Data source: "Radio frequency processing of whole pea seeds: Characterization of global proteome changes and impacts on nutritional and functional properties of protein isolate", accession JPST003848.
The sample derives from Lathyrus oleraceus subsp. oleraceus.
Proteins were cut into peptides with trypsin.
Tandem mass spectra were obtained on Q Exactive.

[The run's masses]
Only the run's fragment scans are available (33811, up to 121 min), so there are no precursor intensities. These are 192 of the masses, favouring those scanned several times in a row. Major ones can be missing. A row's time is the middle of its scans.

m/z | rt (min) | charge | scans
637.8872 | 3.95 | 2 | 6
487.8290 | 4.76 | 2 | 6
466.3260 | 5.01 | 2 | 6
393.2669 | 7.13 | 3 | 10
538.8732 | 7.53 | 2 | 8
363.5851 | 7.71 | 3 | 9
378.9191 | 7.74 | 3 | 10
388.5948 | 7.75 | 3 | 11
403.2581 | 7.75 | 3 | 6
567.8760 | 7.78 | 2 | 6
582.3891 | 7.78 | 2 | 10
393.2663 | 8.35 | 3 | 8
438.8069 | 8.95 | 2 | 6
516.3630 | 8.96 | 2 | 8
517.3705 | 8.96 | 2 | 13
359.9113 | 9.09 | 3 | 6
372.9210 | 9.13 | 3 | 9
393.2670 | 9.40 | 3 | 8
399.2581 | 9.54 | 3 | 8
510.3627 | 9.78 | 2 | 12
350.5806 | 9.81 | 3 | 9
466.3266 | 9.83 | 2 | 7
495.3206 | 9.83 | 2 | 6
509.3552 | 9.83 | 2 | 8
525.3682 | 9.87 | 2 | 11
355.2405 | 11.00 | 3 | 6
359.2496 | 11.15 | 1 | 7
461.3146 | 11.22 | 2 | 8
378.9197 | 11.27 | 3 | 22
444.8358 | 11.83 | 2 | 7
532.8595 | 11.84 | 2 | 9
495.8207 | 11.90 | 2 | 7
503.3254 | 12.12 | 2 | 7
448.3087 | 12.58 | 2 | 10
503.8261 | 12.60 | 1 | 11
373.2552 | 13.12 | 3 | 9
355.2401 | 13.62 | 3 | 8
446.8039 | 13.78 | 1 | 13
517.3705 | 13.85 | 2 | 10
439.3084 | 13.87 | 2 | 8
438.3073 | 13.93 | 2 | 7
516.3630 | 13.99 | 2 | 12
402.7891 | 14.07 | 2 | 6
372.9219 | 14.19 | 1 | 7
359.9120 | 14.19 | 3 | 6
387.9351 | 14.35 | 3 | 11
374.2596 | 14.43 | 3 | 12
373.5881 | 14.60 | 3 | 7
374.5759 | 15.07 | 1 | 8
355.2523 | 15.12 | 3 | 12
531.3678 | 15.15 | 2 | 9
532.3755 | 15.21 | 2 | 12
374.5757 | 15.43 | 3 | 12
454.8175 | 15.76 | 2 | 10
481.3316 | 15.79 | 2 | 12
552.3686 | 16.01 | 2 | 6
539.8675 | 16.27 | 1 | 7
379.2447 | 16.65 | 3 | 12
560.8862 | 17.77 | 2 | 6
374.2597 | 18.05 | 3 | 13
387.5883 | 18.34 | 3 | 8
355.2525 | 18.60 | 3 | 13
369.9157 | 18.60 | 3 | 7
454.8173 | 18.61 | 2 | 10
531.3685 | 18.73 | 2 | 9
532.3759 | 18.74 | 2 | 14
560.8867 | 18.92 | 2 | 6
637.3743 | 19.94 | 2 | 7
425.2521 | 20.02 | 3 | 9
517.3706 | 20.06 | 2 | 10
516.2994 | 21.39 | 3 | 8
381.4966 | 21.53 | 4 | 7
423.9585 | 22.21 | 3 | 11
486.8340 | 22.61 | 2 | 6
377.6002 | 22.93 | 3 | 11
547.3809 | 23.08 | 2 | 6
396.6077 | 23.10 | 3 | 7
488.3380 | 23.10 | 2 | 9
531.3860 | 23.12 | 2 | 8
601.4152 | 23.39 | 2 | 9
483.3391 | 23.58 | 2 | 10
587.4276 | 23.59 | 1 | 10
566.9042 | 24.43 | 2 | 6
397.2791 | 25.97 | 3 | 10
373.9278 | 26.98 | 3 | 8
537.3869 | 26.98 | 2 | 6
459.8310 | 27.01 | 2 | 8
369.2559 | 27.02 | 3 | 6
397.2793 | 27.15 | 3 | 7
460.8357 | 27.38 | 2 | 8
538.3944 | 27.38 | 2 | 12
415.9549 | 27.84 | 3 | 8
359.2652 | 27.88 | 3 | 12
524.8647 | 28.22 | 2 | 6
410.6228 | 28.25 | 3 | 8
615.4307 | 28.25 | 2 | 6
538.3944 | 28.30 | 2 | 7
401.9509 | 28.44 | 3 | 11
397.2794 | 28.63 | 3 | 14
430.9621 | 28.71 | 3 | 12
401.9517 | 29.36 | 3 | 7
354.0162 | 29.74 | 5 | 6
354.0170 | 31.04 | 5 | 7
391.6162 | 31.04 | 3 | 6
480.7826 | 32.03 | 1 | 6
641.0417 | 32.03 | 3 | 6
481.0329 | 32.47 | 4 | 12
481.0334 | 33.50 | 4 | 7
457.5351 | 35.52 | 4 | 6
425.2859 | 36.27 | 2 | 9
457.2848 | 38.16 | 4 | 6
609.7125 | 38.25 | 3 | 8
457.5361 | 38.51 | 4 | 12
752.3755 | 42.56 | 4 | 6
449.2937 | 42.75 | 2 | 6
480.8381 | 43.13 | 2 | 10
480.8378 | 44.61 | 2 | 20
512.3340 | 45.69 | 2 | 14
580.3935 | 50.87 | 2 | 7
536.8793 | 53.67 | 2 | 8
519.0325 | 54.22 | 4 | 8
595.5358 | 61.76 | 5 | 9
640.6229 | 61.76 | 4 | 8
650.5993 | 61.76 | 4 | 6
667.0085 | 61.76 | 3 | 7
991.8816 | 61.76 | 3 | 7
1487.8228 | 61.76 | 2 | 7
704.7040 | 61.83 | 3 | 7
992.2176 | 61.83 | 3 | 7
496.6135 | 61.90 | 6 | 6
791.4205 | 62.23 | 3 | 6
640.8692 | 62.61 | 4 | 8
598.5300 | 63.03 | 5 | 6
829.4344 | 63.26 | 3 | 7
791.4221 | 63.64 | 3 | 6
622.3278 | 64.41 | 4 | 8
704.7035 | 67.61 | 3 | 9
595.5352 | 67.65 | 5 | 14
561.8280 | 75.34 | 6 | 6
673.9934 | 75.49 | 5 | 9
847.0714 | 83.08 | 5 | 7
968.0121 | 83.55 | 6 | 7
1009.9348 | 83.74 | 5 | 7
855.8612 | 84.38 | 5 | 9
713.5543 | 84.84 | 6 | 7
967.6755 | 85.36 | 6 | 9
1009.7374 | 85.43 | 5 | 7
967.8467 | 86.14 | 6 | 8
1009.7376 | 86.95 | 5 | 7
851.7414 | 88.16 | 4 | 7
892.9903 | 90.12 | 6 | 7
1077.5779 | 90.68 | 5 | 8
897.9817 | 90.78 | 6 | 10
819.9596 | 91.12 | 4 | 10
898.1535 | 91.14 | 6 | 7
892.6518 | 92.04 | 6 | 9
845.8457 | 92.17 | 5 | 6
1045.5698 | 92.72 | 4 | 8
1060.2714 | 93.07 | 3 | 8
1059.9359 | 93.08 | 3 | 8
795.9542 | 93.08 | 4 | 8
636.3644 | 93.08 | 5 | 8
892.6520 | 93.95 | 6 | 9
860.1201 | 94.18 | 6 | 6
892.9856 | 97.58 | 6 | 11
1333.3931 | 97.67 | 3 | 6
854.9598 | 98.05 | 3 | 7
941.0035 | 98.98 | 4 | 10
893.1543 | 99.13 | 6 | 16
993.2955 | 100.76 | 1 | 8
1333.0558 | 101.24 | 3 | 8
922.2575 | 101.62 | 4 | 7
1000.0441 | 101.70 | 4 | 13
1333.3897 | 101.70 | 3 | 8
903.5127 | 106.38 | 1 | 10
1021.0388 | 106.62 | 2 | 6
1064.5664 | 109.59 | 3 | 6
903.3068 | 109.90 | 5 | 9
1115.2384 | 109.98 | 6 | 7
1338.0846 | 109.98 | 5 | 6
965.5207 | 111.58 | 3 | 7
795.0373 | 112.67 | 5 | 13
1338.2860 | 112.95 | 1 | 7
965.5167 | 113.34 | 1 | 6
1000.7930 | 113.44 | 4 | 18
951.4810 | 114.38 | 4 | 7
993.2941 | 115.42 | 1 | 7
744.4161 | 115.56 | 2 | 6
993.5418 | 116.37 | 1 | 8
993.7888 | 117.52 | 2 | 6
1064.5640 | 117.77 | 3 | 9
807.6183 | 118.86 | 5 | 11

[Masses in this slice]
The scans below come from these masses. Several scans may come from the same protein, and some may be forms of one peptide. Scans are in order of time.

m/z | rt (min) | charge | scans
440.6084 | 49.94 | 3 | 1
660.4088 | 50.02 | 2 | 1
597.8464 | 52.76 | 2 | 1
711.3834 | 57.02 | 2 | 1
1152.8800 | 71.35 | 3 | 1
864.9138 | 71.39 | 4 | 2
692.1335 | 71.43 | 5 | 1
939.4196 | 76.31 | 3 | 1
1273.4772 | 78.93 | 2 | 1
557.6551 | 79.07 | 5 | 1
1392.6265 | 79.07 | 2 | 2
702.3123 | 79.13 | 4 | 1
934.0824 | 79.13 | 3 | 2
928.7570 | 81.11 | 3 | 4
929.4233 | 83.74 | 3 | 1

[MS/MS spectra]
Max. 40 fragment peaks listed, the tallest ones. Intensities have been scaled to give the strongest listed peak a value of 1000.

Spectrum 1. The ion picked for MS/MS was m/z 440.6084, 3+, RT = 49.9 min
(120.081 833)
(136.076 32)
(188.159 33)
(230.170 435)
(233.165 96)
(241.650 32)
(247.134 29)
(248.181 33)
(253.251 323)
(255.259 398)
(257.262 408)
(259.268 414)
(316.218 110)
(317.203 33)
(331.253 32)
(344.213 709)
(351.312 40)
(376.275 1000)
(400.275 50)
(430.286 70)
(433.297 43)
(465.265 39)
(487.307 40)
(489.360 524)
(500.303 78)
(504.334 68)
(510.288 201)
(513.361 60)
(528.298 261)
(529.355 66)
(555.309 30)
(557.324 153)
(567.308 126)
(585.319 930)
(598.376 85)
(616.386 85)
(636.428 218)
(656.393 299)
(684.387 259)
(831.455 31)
Ranking:
#1 [+229.1629]-NPSGVFLK[+229.1629] 99%
Source protein: Albumin-1 D (P62929)
Peaks accounted for: 120.081 (immonium F), 230.170 (whole tag), 316.218 (a(1)+), 344.213 (b(1)+), 376.275 (y(1)+), 489.360 (y(2)+), 500.303 (a(3)+), 510.288 (b(3)-H2O+), 528.298 (b(3)+), 557.324 (a(4)+), 567.308 (b(4)-H2O+), 585.319 (b(4)+), 636.428 (y(3)+), 656.393 (a(5)+), 684.387 (b(5)+), 831.455 (b(6)+)

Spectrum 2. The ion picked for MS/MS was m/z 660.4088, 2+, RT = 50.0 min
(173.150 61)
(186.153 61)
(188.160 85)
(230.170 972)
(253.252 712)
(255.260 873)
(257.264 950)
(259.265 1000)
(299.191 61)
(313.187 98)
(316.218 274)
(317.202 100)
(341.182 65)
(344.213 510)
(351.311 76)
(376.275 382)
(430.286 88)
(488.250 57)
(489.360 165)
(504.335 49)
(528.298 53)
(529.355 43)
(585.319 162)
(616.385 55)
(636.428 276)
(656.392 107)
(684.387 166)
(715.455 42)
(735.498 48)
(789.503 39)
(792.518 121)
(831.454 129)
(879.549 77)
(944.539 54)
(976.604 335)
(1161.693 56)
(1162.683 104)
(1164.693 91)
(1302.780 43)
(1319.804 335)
The same neutral mass as scan 1, at another charge and at about the same time. Shared peaks include that scan's b(1)+, b(3)+, b(4)+, b(5)+, b(6)+, y(1)+, y(2)+ and y(3)+.
Ranking:
#1 [+229.1629]-NPSGVFLK[+229.1629] 99%
Source protein: Albumin-1 D (P62929)
Peaks accounted for: 230.170 (whole tag), 316.218 (a(1)+), 341.182 (int PSGV), 344.213 (b(1)+), 376.275 (y(1)+), 488.250 (int PSGVF), 489.360 (y(2)+), 528.298 (b(3)+), 585.319 (b(4)+), 636.428 (y(3)+), 656.392 (a(5)+), 684.387 (b(5)+), 735.498 (y(4)+), 792.518 (y(5)+), 831.454 (b(6)+), 879.549 (y(6)+), 944.539 (b(7)+), 976.604 (y(7)+), 1319.804 (precursor+)
Probable second peptide in the scan: [+229.1629]-SIVSVVQK[+229.1629], 2+, precursor 659.43. Ions: 430.286 (b(2)+), 504.335 (y(2)+), 529.355 (b(3)+), 616.385 (b(4)+), 715.455 (b(5)+), 789.503 (y(5)+)

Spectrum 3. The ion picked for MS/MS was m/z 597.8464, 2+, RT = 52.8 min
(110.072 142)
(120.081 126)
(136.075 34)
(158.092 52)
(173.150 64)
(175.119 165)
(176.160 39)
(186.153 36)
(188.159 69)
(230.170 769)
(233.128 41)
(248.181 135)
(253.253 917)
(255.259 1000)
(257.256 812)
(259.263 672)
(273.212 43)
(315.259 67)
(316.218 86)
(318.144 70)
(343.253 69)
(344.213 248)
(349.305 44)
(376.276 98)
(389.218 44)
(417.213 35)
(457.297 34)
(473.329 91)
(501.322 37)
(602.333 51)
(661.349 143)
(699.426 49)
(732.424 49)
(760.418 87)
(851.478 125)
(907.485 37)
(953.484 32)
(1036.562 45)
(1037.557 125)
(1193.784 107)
Ranking:
#1 [+229.1629]-NPYGVFLR 99%
Source protein: a variant or close relative of Albumin-1 D (P62929)
Peaks accounted for: 120.081 (immonium F), 136.075 (immonium Y), 158.092 (y(1)-NH3+), 175.119 (y(1)+), 230.170 (whole tag), 316.218 (a(1)+), 344.213 (b(1)+), 661.349 (b(4)+), 732.424 (a(5)+), 760.418 (b(5)+), 851.478 (y(7)+), 907.485 (b(6)+)

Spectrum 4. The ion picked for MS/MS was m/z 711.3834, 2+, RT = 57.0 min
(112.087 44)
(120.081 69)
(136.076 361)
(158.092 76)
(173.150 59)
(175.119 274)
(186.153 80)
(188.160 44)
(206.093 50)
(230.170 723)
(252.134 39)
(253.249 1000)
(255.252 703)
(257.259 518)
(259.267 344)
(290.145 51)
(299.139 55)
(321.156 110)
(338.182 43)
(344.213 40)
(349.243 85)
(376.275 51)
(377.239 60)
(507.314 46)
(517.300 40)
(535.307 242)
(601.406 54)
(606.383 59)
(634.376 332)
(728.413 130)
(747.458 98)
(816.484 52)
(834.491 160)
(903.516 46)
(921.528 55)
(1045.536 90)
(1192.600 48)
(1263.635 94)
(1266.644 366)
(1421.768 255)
Ranking:
#1 [+229.1629]-FGTVISSYYR 99%
Source protein: Ras- protein RABC2a, variant 2 (KIW84_064690, A0A9D4WCY3)
Peaks accounted for: 112.087 (immonium R-NH3), 120.081 (immonium F), 136.076 (immonium Y), 158.092 (y(1)-NH3+), 175.119 (y(1)+), 230.170 (whole tag), 321.156 (y(2)-NH3+), 338.182 (y(2)+), 349.243 (a(1)+), 377.239 (b(1)+), 507.314 (a(3)+), 517.300 (b(3)-H2O+), 535.307 (b(3)+), 606.383 (a(4)+), 634.376 (b(4)+), 747.458 (b(5)+), 816.484 (b(6)-H2O+), 834.491 (b(6)+), 903.516 (b(7)-H2O+), 921.528 (b(7)+), 1045.536 (y(9)+), 1421.768 (precursor+)

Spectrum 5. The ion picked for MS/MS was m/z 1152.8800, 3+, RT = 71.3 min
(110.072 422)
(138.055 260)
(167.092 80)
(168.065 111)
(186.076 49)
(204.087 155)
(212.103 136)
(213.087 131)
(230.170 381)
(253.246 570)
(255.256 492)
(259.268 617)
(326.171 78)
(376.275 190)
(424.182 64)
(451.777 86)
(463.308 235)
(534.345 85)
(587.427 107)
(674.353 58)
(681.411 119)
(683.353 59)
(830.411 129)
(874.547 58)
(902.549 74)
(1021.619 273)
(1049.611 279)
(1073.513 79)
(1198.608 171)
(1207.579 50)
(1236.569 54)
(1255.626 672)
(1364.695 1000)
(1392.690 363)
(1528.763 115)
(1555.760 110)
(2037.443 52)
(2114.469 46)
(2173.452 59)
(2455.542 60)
Ranking:
#1 [+229.1629]-K[+229.1629]GSGNFC[+45.9877]GHYPNPDIEYGWC[+45.9877]FASK[+229.1629] 90%
Source protein: Albumin-1 D (P62929)
Peaks accounted for: 110.072 (immonium H), 230.170 (whole tag), 326.171 (int PDI), 376.275 (y(1)+), 424.182 (int PNPD), 451.777 (b(5)++), 463.308 (y(2)+), 534.345 (y(3)+), 587.427 (b(1)+), 681.411 (y(4)+), 830.411 (y(5)+), 874.547 (a(5)+), 902.549 (b(5)+), 1021.619 (a(6)+), 1049.611 (b(6)+), 1073.513 (y(7)+), 1198.608 (b(7)+), 1236.569 (y(8)+), 1255.626 (b(8)+), 1364.695 (a(9)+), 1392.690 (b(9)+), 1555.760 (b(10)+)

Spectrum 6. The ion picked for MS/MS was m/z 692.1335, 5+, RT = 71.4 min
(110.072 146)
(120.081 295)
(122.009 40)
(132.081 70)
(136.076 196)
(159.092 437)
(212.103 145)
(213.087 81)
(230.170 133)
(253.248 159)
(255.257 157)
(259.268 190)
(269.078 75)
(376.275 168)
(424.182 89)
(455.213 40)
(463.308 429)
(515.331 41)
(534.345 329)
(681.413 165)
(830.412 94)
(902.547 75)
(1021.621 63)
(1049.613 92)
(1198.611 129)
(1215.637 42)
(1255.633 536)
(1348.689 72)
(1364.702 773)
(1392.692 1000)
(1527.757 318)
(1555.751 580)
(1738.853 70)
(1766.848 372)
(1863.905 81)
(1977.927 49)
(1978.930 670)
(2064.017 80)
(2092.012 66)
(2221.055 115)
The same neutral mass as scan 5, at another charge and at about the same time. Shared peaks include that scan's b(8)+, b(9)+, b(10)+, y(1)+, y(2)+, y(3)+, y(4)+ and y(5)+.
Ranking:
#1 [+229.1629]-K[+229.1629]GSGNFC[+45.9877]GHYPNPDIEYGWC[+45.9877]FASK[+229.1629] 90%
Source protein: Albumin-1 D (P62929)
Peaks accounted for: 110.072 (immonium H), 120.081 (immonium F), 136.076 (immonium Y), 159.092 (immonium W), 212.103 (int PN), 213.087 (int PD), 230.170 (whole tag), 376.275 (y(1)+), 424.182 (int PNPD), 455.213 (int PDIE), 463.308 (y(2)+), 534.345 (y(3)+), 681.413 (y(4)+), 830.412 (y(5)+), 902.547 (b(5)+), 1021.621 (a(6)+), 1049.613 (b(6)+), 1198.611 (b(7)+), 1255.633 (b(8)+), 1364.702 (a(9)+), 1392.692 (b(9)+), 1527.757 (a(10)+), 1555.751 (b(10)+), 1738.853 (a(12)+), 1766.848 (b(12)+), 1863.905 (b(13)+), 1978.930 (b(14)+), 2064.017 (a(15)+), 2092.012 (b(15)+), 2221.055 (b(16)+)

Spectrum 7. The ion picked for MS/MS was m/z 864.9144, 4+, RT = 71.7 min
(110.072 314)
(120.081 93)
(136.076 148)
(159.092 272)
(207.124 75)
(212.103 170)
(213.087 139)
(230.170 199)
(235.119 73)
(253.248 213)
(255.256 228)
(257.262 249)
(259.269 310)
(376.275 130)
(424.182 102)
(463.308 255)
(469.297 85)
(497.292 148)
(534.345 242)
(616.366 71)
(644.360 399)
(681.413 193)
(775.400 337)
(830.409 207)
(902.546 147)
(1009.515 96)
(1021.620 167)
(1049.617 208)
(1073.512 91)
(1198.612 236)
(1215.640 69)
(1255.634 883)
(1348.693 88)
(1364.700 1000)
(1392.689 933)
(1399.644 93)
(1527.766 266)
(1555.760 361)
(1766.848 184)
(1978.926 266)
The same neutral mass as scan 6, in a different charge state and at about the same time. Shared peaks include that scan's b(10)+, b(12)+, b(14)+, y(1)+, y(2)+, y(3)+, y(4)+ and y(5)+.
Ranking:
#1 [+229.1629]-K[+229.1629]GSGNFC[+45.9877]GHYPNPDIEYGWC[+45.9877]FASK[+229.1629] 90%
Source protein: Albumin-1 D (P62929)
Peaks accounted for: 110.072 (immonium H), 120.081 (immonium F), 136.076 (immonium Y), 159.092 (immonium W), 212.103 (int PN), 213.087 (int PD), 230.170 (whole tag), 376.275 (y(1)+), 424.182 (int PNPD), 463.308 (y(2)+), 534.345 (y(3)+), 681.413 (y(4)+), 830.409 (y(5)+), 902.546 (b(5)+), 1021.620 (a(6)+), 1049.617 (b(6)+), 1073.512 (y(7)+), 1198.612 (b(7)+), 1255.634 (b(8)+), 1364.700 (a(9)+), 1392.689 (b(9)+), 1527.766 (a(10)+), 1555.760 (b(10)+), 1766.848 (b(12)+), 1978.926 (b(14)+)

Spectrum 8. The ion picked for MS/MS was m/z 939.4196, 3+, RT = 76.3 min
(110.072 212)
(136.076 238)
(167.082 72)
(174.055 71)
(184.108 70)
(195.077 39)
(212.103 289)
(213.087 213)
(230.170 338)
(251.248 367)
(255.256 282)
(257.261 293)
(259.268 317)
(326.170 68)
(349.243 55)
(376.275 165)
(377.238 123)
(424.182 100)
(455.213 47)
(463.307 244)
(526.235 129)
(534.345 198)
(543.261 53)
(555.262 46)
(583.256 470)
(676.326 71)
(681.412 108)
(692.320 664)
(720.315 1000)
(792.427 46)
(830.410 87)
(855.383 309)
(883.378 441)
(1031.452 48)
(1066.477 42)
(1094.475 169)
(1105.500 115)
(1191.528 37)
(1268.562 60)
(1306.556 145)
Ranking:
#1 [+229.1629]-FC[+45.9877]GHYPNPDIEYGW[+31.9898]C[+45.9877]FASK[+229.1629] 40%
Source protein: Albumin-1 D (P62929), if the peptide is right
Peaks accounted for: 110.072 (immonium H), 136.076 (immonium Y), 184.108 (int PN-CO), 212.103 (int PN), 213.087 (int PD), 230.170 (whole tag), 326.170 (int PDI), 349.243 (a(1)+), 376.275 (y(1)+), 377.238 (b(1)+), 424.182 (int PNPD), 455.213 (int PDIE), 463.307 (y(2)+), 526.235 (b(2)+), 534.345 (y(3)+), 555.262 (a(3)+), 583.256 (b(3)+), 681.412 (y(4)+), 692.320 (a(4)+), 720.315 (b(4)+), 830.410 (y(5)+), 855.383 (a(5)+), 883.378 (b(5)+), 1031.452 (y(6)-NH3+), 1066.477 (a(7)+), 1094.475 (b(7)+), 1105.500 (y(7)+), 1191.528 (b(8)+), 1268.562 (y(8)+), 1306.556 (b(9)+)

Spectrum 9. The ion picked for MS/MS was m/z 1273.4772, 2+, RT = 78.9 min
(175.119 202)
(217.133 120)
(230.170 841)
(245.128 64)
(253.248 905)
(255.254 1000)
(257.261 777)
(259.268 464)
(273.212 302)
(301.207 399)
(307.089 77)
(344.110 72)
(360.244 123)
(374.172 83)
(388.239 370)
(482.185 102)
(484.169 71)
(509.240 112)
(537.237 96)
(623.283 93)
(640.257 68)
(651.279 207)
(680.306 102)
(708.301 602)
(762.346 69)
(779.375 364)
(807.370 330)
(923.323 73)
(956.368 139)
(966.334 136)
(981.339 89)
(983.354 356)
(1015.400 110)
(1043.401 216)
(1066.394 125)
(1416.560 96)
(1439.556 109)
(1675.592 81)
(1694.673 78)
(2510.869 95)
Ranking:
#1 [+229.1629]-ASC[+45.9877]NGVC[+45.9877]SPFEM[+15.9949]PPC[+45.9877]GTSAC[+45.9877]R 90%
Source protein: Albumin-1 D (P62929)
Peaks accounted for: 175.119 (y(1)+), 217.133 (int PF-CO), 230.170 (whole tag), 245.128 (int PF), 273.212 (a(1)+), 301.207 (b(1)+), 307.089 (y(2)-NH3+), 344.110 (int PPC[+45.9877]), 360.244 (a(2)+), 374.172 (int PFE), 388.239 (b(2)+), 482.185 (y(4)+), 509.240 (a(3)+), 537.237 (b(3)+), 623.283 (a(4)+), 640.257 (y(6)+), 651.279 (b(4)+), 680.306 (a(5)+), 708.301 (b(5)+), 779.375 (a(6)+), 807.370 (b(6)+), 956.368 (b(7)+), 966.334 (y(9)-NH3+), 983.354 (y(9)+), 1015.400 (a(8)+), 1043.401 (b(8)+), 1066.394 (y(10)-CH4SO+), 1416.560 (b(11)+), 1439.556 (y(13)-CH4SO+), 1675.592 (y(15)-CH4SO+)

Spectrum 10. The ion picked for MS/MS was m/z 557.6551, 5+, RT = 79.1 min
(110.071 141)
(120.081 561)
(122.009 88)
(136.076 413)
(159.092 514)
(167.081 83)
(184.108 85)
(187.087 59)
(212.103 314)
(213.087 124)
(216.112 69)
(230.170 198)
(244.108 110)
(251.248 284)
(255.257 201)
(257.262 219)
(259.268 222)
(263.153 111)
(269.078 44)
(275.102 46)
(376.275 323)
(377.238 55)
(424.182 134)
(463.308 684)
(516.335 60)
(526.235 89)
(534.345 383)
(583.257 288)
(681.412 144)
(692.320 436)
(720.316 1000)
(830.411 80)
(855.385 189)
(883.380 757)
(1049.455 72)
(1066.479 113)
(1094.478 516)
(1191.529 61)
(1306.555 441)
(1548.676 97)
Relative to scan 5, the neutral mass is about 672.38 Da lighter. Recurring here: scan 5's y(1)+, y(2)+, y(3)+, y(4)+ and y(5)+. Shifted by that mass: scan 5's b(6)+ to 377.238 (b(1)+ here), b(7)+ to 526.235 (b(2)+ here), b(8)+ to 583.257 (b(3)+ here), b(9)+ to 720.316 (b(4)+ here), b(10)+ to 883.380 (b(5)+ here).
Ranking:
#1 [+229.1629]-FC[+45.9877]GHYPNPDIEYGWC[+45.9877]FASK[+229.1629] 90%
Source protein: Albumin-1 D (P62929)
Peaks accounted for: 110.071 (immonium H), 120.081 (immonium F), 136.076 (immonium Y), 159.092 (immonium W), 184.108 (int PN-CO), 212.103 (int PN), 213.087 (int PD), 216.112 (int GW-CO), 230.170 (whole tag), 244.108 (int GW), 376.275 (y(1)+), 377.238 (b(1)+), 424.182 (int PNPD), 463.308 (y(2)+), 516.335 (y(3)-H2O+), 526.235 (b(2)+), 534.345 (y(3)+), 583.257 (b(3)+), 681.412 (y(4)+), 692.320 (a(4)+), 720.316 (b(4)+), 830.411 (y(5)+), 855.385 (a(5)+), 883.380 (b(5)+), 1066.479 (a(7)+), 1094.478 (b(7)+), 1191.529 (b(8)+), 1306.555 (b(9)+), 1548.676 (b(11)+)

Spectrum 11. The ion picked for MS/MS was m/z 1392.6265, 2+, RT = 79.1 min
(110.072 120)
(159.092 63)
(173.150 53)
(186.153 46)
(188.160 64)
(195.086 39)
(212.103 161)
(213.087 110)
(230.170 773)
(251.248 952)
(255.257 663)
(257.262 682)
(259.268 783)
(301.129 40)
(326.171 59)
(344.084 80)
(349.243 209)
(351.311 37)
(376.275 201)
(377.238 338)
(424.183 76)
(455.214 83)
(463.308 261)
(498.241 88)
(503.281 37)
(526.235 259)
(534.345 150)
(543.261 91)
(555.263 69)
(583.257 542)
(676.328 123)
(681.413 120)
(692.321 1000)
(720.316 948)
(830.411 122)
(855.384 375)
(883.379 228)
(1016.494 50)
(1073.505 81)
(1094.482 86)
Same neutral mass as scan 10, in a different charge state and at about the same time. The peaks in common include that scan's b(4)+, b(5)+, b(7)+, y(1)+, y(2)+, y(3)+, y(4)+ and y(5)+.
Ranking:
#1 [+229.1629]-FC[+45.9877]GHYPNPDIEYGWC[+45.9877]FASK[+229.1629] 90%
Source protein: Albumin-1 D (P62929)
Peaks accounted for: 110.072 (immonium H), 159.092 (immonium W), 230.170 (whole tag), 326.171 (int PDI), 344.084 (int C[+45.9877]GH), 349.243 (a(1)+), 376.275 (y(1)+), 377.238 (b(1)+), 424.183 (int PNPD), 455.214 (int PDIE), 463.308 (y(2)+), 498.241 (a(2)+), 526.235 (b(2)+), 534.345 (y(3)+), 555.263 (a(3)+), 583.257 (b(3)+), 681.413 (y(4)+), 692.321 (a(4)+), 720.316 (b(4)+), 830.411 (y(5)+), 855.384 (a(5)+), 883.379 (b(5)+), 1016.494 (y(6)+), 1073.505 (y(7)+), 1094.482 (b(7)+)

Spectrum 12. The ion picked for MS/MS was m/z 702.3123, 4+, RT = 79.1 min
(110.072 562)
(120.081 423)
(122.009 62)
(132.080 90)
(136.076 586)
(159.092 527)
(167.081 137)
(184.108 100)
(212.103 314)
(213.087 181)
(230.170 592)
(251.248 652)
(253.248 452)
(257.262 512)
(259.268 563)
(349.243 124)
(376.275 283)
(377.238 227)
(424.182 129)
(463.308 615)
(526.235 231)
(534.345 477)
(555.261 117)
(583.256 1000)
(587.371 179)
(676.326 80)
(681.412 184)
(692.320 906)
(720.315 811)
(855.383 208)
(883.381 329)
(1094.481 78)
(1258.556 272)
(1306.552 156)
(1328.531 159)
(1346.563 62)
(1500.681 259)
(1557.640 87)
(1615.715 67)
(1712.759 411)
Ranking:
#1 [+229.1629]-FC[+45.9877]GHYPNPDIEYGWC[+45.9877]FASK[+229.1629] with a sodium ion in place of a proton (+21.982 Da) (unlocalised) 40%
Source protein: Albumin-1 D (P62929), if the peptide is right
Peaks accounted for: 110.072 (immonium H), 120.081 (immonium F), 136.076 (immonium Y), 159.092 (immonium W), 184.108 (int PN-CO), 212.103 (int PN), 213.087 (int PD), 230.170 (whole tag), 349.243 (a(1)+), 376.275 (y(1)+), 377.238 (b(1)+), 424.182 (int PNPD), 463.308 (y(2)+), 526.235 (b(2)+), 534.345 (y(3)+), 555.261 (a(3)+), 583.256 (b(3)+), 681.412 (y(4)+), 692.320 (a(4)+), 720.315 (b(4)+), 855.383 (a(5)+), 883.381 (b(5)+), 1094.481 (b(7)+), 1306.552 (b(9)+), 1500.681 (y(10)+), 1615.715 (y(11)+), 1712.759 (y(12)+)

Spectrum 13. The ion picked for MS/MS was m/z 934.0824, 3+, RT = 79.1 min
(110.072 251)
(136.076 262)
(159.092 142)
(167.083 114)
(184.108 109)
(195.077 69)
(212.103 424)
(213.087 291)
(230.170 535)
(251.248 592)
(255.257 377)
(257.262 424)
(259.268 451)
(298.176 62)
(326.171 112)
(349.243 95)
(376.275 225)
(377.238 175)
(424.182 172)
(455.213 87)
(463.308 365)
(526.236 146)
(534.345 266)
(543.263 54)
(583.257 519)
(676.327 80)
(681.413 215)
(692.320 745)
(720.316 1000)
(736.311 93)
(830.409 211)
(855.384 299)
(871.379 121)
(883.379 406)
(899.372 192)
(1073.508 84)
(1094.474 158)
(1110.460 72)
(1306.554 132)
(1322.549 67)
Ranking:
#1 [+229.1629]-FC[+45.9877]GHYPNP[+15.9949]DIEYGWC[+45.9877]FASK[+229.1629] 20%
#2 [+229.1629]-FC[+45.9877]GHYPNPDIEYGW[+15.9949]C[+45.9877]FASK[+229.1629] 5%
Positional isomers that this scan does not fully resolve.
Source protein: Albumin-1 D (P62929), if the peptide is right
Fragments explained for the first candidate: 110.072 (immonium H), 136.076 (immonium Y), 159.092 (immonium W), 184.108 (int PN-CO), 212.103 (int PN), 230.170 (whole tag), 349.243 (a(1)+), 376.275 (y(1)+), 377.238 (b(1)+), 463.308 (y(2)+), 526.236 (b(2)+), 534.345 (y(3)+), 583.257 (b(3)+), 681.413 (y(4)+), 692.320 (a(4)+), 720.316 (b(4)+), 830.409 (y(5)+), 855.384 (a(5)+), 883.379 (b(5)+), 1073.508 (y(7)+), 1094.474 (b(7)+), 1322.549 (b(9)+)

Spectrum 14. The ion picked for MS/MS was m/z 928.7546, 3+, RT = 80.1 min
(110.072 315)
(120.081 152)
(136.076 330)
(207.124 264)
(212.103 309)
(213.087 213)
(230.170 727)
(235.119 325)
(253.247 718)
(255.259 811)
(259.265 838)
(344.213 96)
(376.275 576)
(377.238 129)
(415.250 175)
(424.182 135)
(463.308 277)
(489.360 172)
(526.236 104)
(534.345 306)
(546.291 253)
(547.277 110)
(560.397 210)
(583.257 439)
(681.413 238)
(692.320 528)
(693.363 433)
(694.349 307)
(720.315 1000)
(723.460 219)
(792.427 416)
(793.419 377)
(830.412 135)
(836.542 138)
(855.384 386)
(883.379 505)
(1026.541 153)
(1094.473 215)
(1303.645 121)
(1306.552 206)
Same neutral mass as scan 10, at another charge. The peaks in common include scan 10's b(5)+, b(7)+, b(9)+, y(1)+, y(2)+, y(3)+, y(4)+ and y(5)+.
Ranking:
#1 [+229.1629]-FC[+45.9877]GHYPNPDIEYGWC[+45.9877]FASK[+229.1629] 90%
Source protein: Albumin-1 D (P62929)
Peaks accounted for: 110.072 (immonium H), 120.081 (immonium F), 136.076 (immonium Y), 230.170 (whole tag), 376.275 (y(1)+), 377.238 (b(1)+), 424.182 (int PNPD), 463.308 (y(2)+), 526.236 (b(2)+), 534.345 (y(3)+), 583.257 (b(3)+), 681.413 (y(4)+), 692.320 (a(4)+), 720.315 (b(4)+), 830.412 (y(5)+), 855.384 (a(5)+), 883.379 (b(5)+), 1094.473 (b(7)+), 1306.552 (b(9)+)

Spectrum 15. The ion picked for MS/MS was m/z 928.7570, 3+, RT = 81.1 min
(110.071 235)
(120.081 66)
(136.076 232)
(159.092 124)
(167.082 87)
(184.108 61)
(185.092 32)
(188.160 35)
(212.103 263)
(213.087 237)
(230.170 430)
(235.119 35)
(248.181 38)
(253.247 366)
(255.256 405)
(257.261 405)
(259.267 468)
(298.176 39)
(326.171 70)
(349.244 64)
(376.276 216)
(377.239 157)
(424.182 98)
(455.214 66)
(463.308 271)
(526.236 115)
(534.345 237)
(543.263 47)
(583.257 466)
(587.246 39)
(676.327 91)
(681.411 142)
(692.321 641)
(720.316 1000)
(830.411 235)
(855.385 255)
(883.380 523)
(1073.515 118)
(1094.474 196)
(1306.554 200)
Same precursor as scan 14. Shared peaks include scan 14's b(5)+, b(7)+, b(9)+, y(1)+, y(2)+, y(3)+, y(4)+ and y(5)+.
Ranking:
#1 [+229.1629]-FC[+45.9877]GHYPNPDIEYGWC[+45.9877]FASK[+229.1629] 90%
Source protein: Albumin-1 D (P62929)
Peaks accounted for: 110.071 (immonium H), 120.081 (immonium F), 136.076 (immonium Y), 159.092 (immonium W), 184.108 (int PN-CO), 185.092 (int PD-CO), 212.103 (int PN), 213.087 (int PD), 230.170 (whole tag), 326.171 (int PDI), 349.244 (a(1)+), 376.276 (y(1)+), 377.239 (b(1)+), 424.182 (int PNPD), 455.214 (int PDIE), 463.308 (y(2)+), 526.236 (b(2)+), 534.345 (y(3)+), 583.257 (b(3)+), 681.411 (y(4)+), 692.321 (a(4)+), 720.316 (b(4)+), 830.411 (y(5)+), 855.385 (a(5)+), 883.380 (b(5)+), 1073.515 (y(7)+), 1094.474 (b(7)+), 1306.554 (b(9)+)

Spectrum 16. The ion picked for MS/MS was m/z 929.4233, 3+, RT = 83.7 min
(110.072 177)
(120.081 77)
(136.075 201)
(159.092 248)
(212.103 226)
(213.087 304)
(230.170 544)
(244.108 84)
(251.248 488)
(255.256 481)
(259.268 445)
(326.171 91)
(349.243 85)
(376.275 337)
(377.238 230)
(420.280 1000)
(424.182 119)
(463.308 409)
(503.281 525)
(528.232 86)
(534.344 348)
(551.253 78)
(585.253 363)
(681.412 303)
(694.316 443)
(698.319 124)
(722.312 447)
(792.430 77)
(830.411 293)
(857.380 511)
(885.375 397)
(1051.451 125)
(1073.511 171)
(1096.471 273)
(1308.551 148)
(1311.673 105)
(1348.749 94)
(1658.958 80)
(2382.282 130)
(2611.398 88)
Ranking:
#1 [+229.1629]-FC[+47.9847]GHYPNPDIEYGWC[+45.9877]FASK[+229.1629] 40%
Source protein: Albumin-1 D (P62929), if the peptide is right
Peaks accounted for: 110.072 (immonium H), 120.081 (immonium F), 136.075 (immonium Y), 159.092 (immonium W), 212.103 (int PN), 213.087 (int PD), 230.170 (whole tag), 244.108 (int GW), 326.171 (int PDI), 349.243 (a(1)+), 376.275 (y(1)+), 377.238 (b(1)+), 424.182 (int PNPD), 463.308 (y(2)+), 528.232 (b(2)+), 534.344 (y(3)+), 585.253 (b(3)+), 681.412 (y(4)+), 694.316 (a(4)+), 722.312 (b(4)+), 830.411 (y(5)+), 857.380 (b(12)++), 885.375 (b(5)+), 1073.511 (y(7)+), 1096.471 (b(7)+), 1308.551 (b(9)+)

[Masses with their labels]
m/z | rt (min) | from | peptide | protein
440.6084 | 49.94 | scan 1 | [+229.1629]-NPSGVFLK[+229.1629] | Albumin-1 D (P62929)
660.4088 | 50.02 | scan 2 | [+229.1629]-NPSGVFLK[+229.1629] | Albumin-1 D (P62929)
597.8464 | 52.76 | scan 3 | [+229.1629]-NPYGVFLR | a variant or close relative of Albumin-1 D (P62929)
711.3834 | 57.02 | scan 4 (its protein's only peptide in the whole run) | [+229.1629]-FGTVISSYYR | Ras- protein RABC2a, variant 2 (A0A9D4WCY3) (rests on one peptide)
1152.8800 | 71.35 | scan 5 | [+229.1629]-K[+229.1629]GSGNFC[+45.9877]GHYPNPDIEYGWC[+45.9877]FASK[+229.1629] | Albumin-1 D (P62929)
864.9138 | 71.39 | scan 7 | [+229.1629]-K[+229.1629]GSGNFC[+45.9877]GHYPNPDIEYGWC[+45.9877]FASK[+229.1629] | Albumin-1 D (P62929)
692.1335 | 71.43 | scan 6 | [+229.1629]-K[+229.1629]GSGNFC[+45.9877]GHYPNPDIEYGWC[+45.9877]FASK[+229.1629] | Albumin-1 D (P62929)
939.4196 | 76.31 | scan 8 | [+229.1629]-FC[+45.9877]GHYPNPDIEYGW[+31.9898]C[+45.9877]FASK[+229.1629] (only a guess) | Albumin-1 D (P62929), if the peptide is right
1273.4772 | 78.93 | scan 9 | [+229.1629]-ASC[+45.9877]NGVC[+45.9877]SPFEM[+15.9949]PPC[+45.9877]GTSAC[+45.9877]R | Albumin-1 D (P62929)
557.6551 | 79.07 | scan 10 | [+229.1629]-FC[+45.9877]GHYPNPDIEYGWC[+45.9877]FASK[+229.1629] | Albumin-1 D (P62929)
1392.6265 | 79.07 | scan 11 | [+229.1629]-FC[+45.9877]GHYPNPDIEYGWC[+45.9877]FASK[+229.1629] | Albumin-1 D (P62929)
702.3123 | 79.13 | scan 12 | [+229.1629]-FC[+45.9877]GHYPNPDIEYGWC[+45.9877]FASK[+229.1629] with a sodium ion in place of a proton (+21.982 Da) (unlocalised) (only a guess) | Albumin-1 D (P62929), if the peptide is right
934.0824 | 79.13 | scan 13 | [+229.1629]-FC[+45.9877]GHYPNP[+15.9949]DIEYGWC[+45.9877]FASK[+229.1629] (only a guess) | Albumin-1 D (P62929), if the peptide is right
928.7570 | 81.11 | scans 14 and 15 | [+229.1629]-FC[+45.9877]GHYPNPDIEYGWC[+45.9877]FASK[+229.1629] | Albumin-1 D (P62929)
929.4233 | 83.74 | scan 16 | [+229.1629]-FC[+47.9847]GHYPNPDIEYGWC[+45.9877]FASK[+229.1629] (only a guess) | Albumin-1 D (P62929), if the peptide is right

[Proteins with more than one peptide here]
- Scans 1, 2, 3, 5, 6, 7, 9, 10, 11, 14 and 15: 5 peptides of Albumin-1 D (P62929) or of its close relatives. Scans 8, 12, 13 and 16 may belong here too.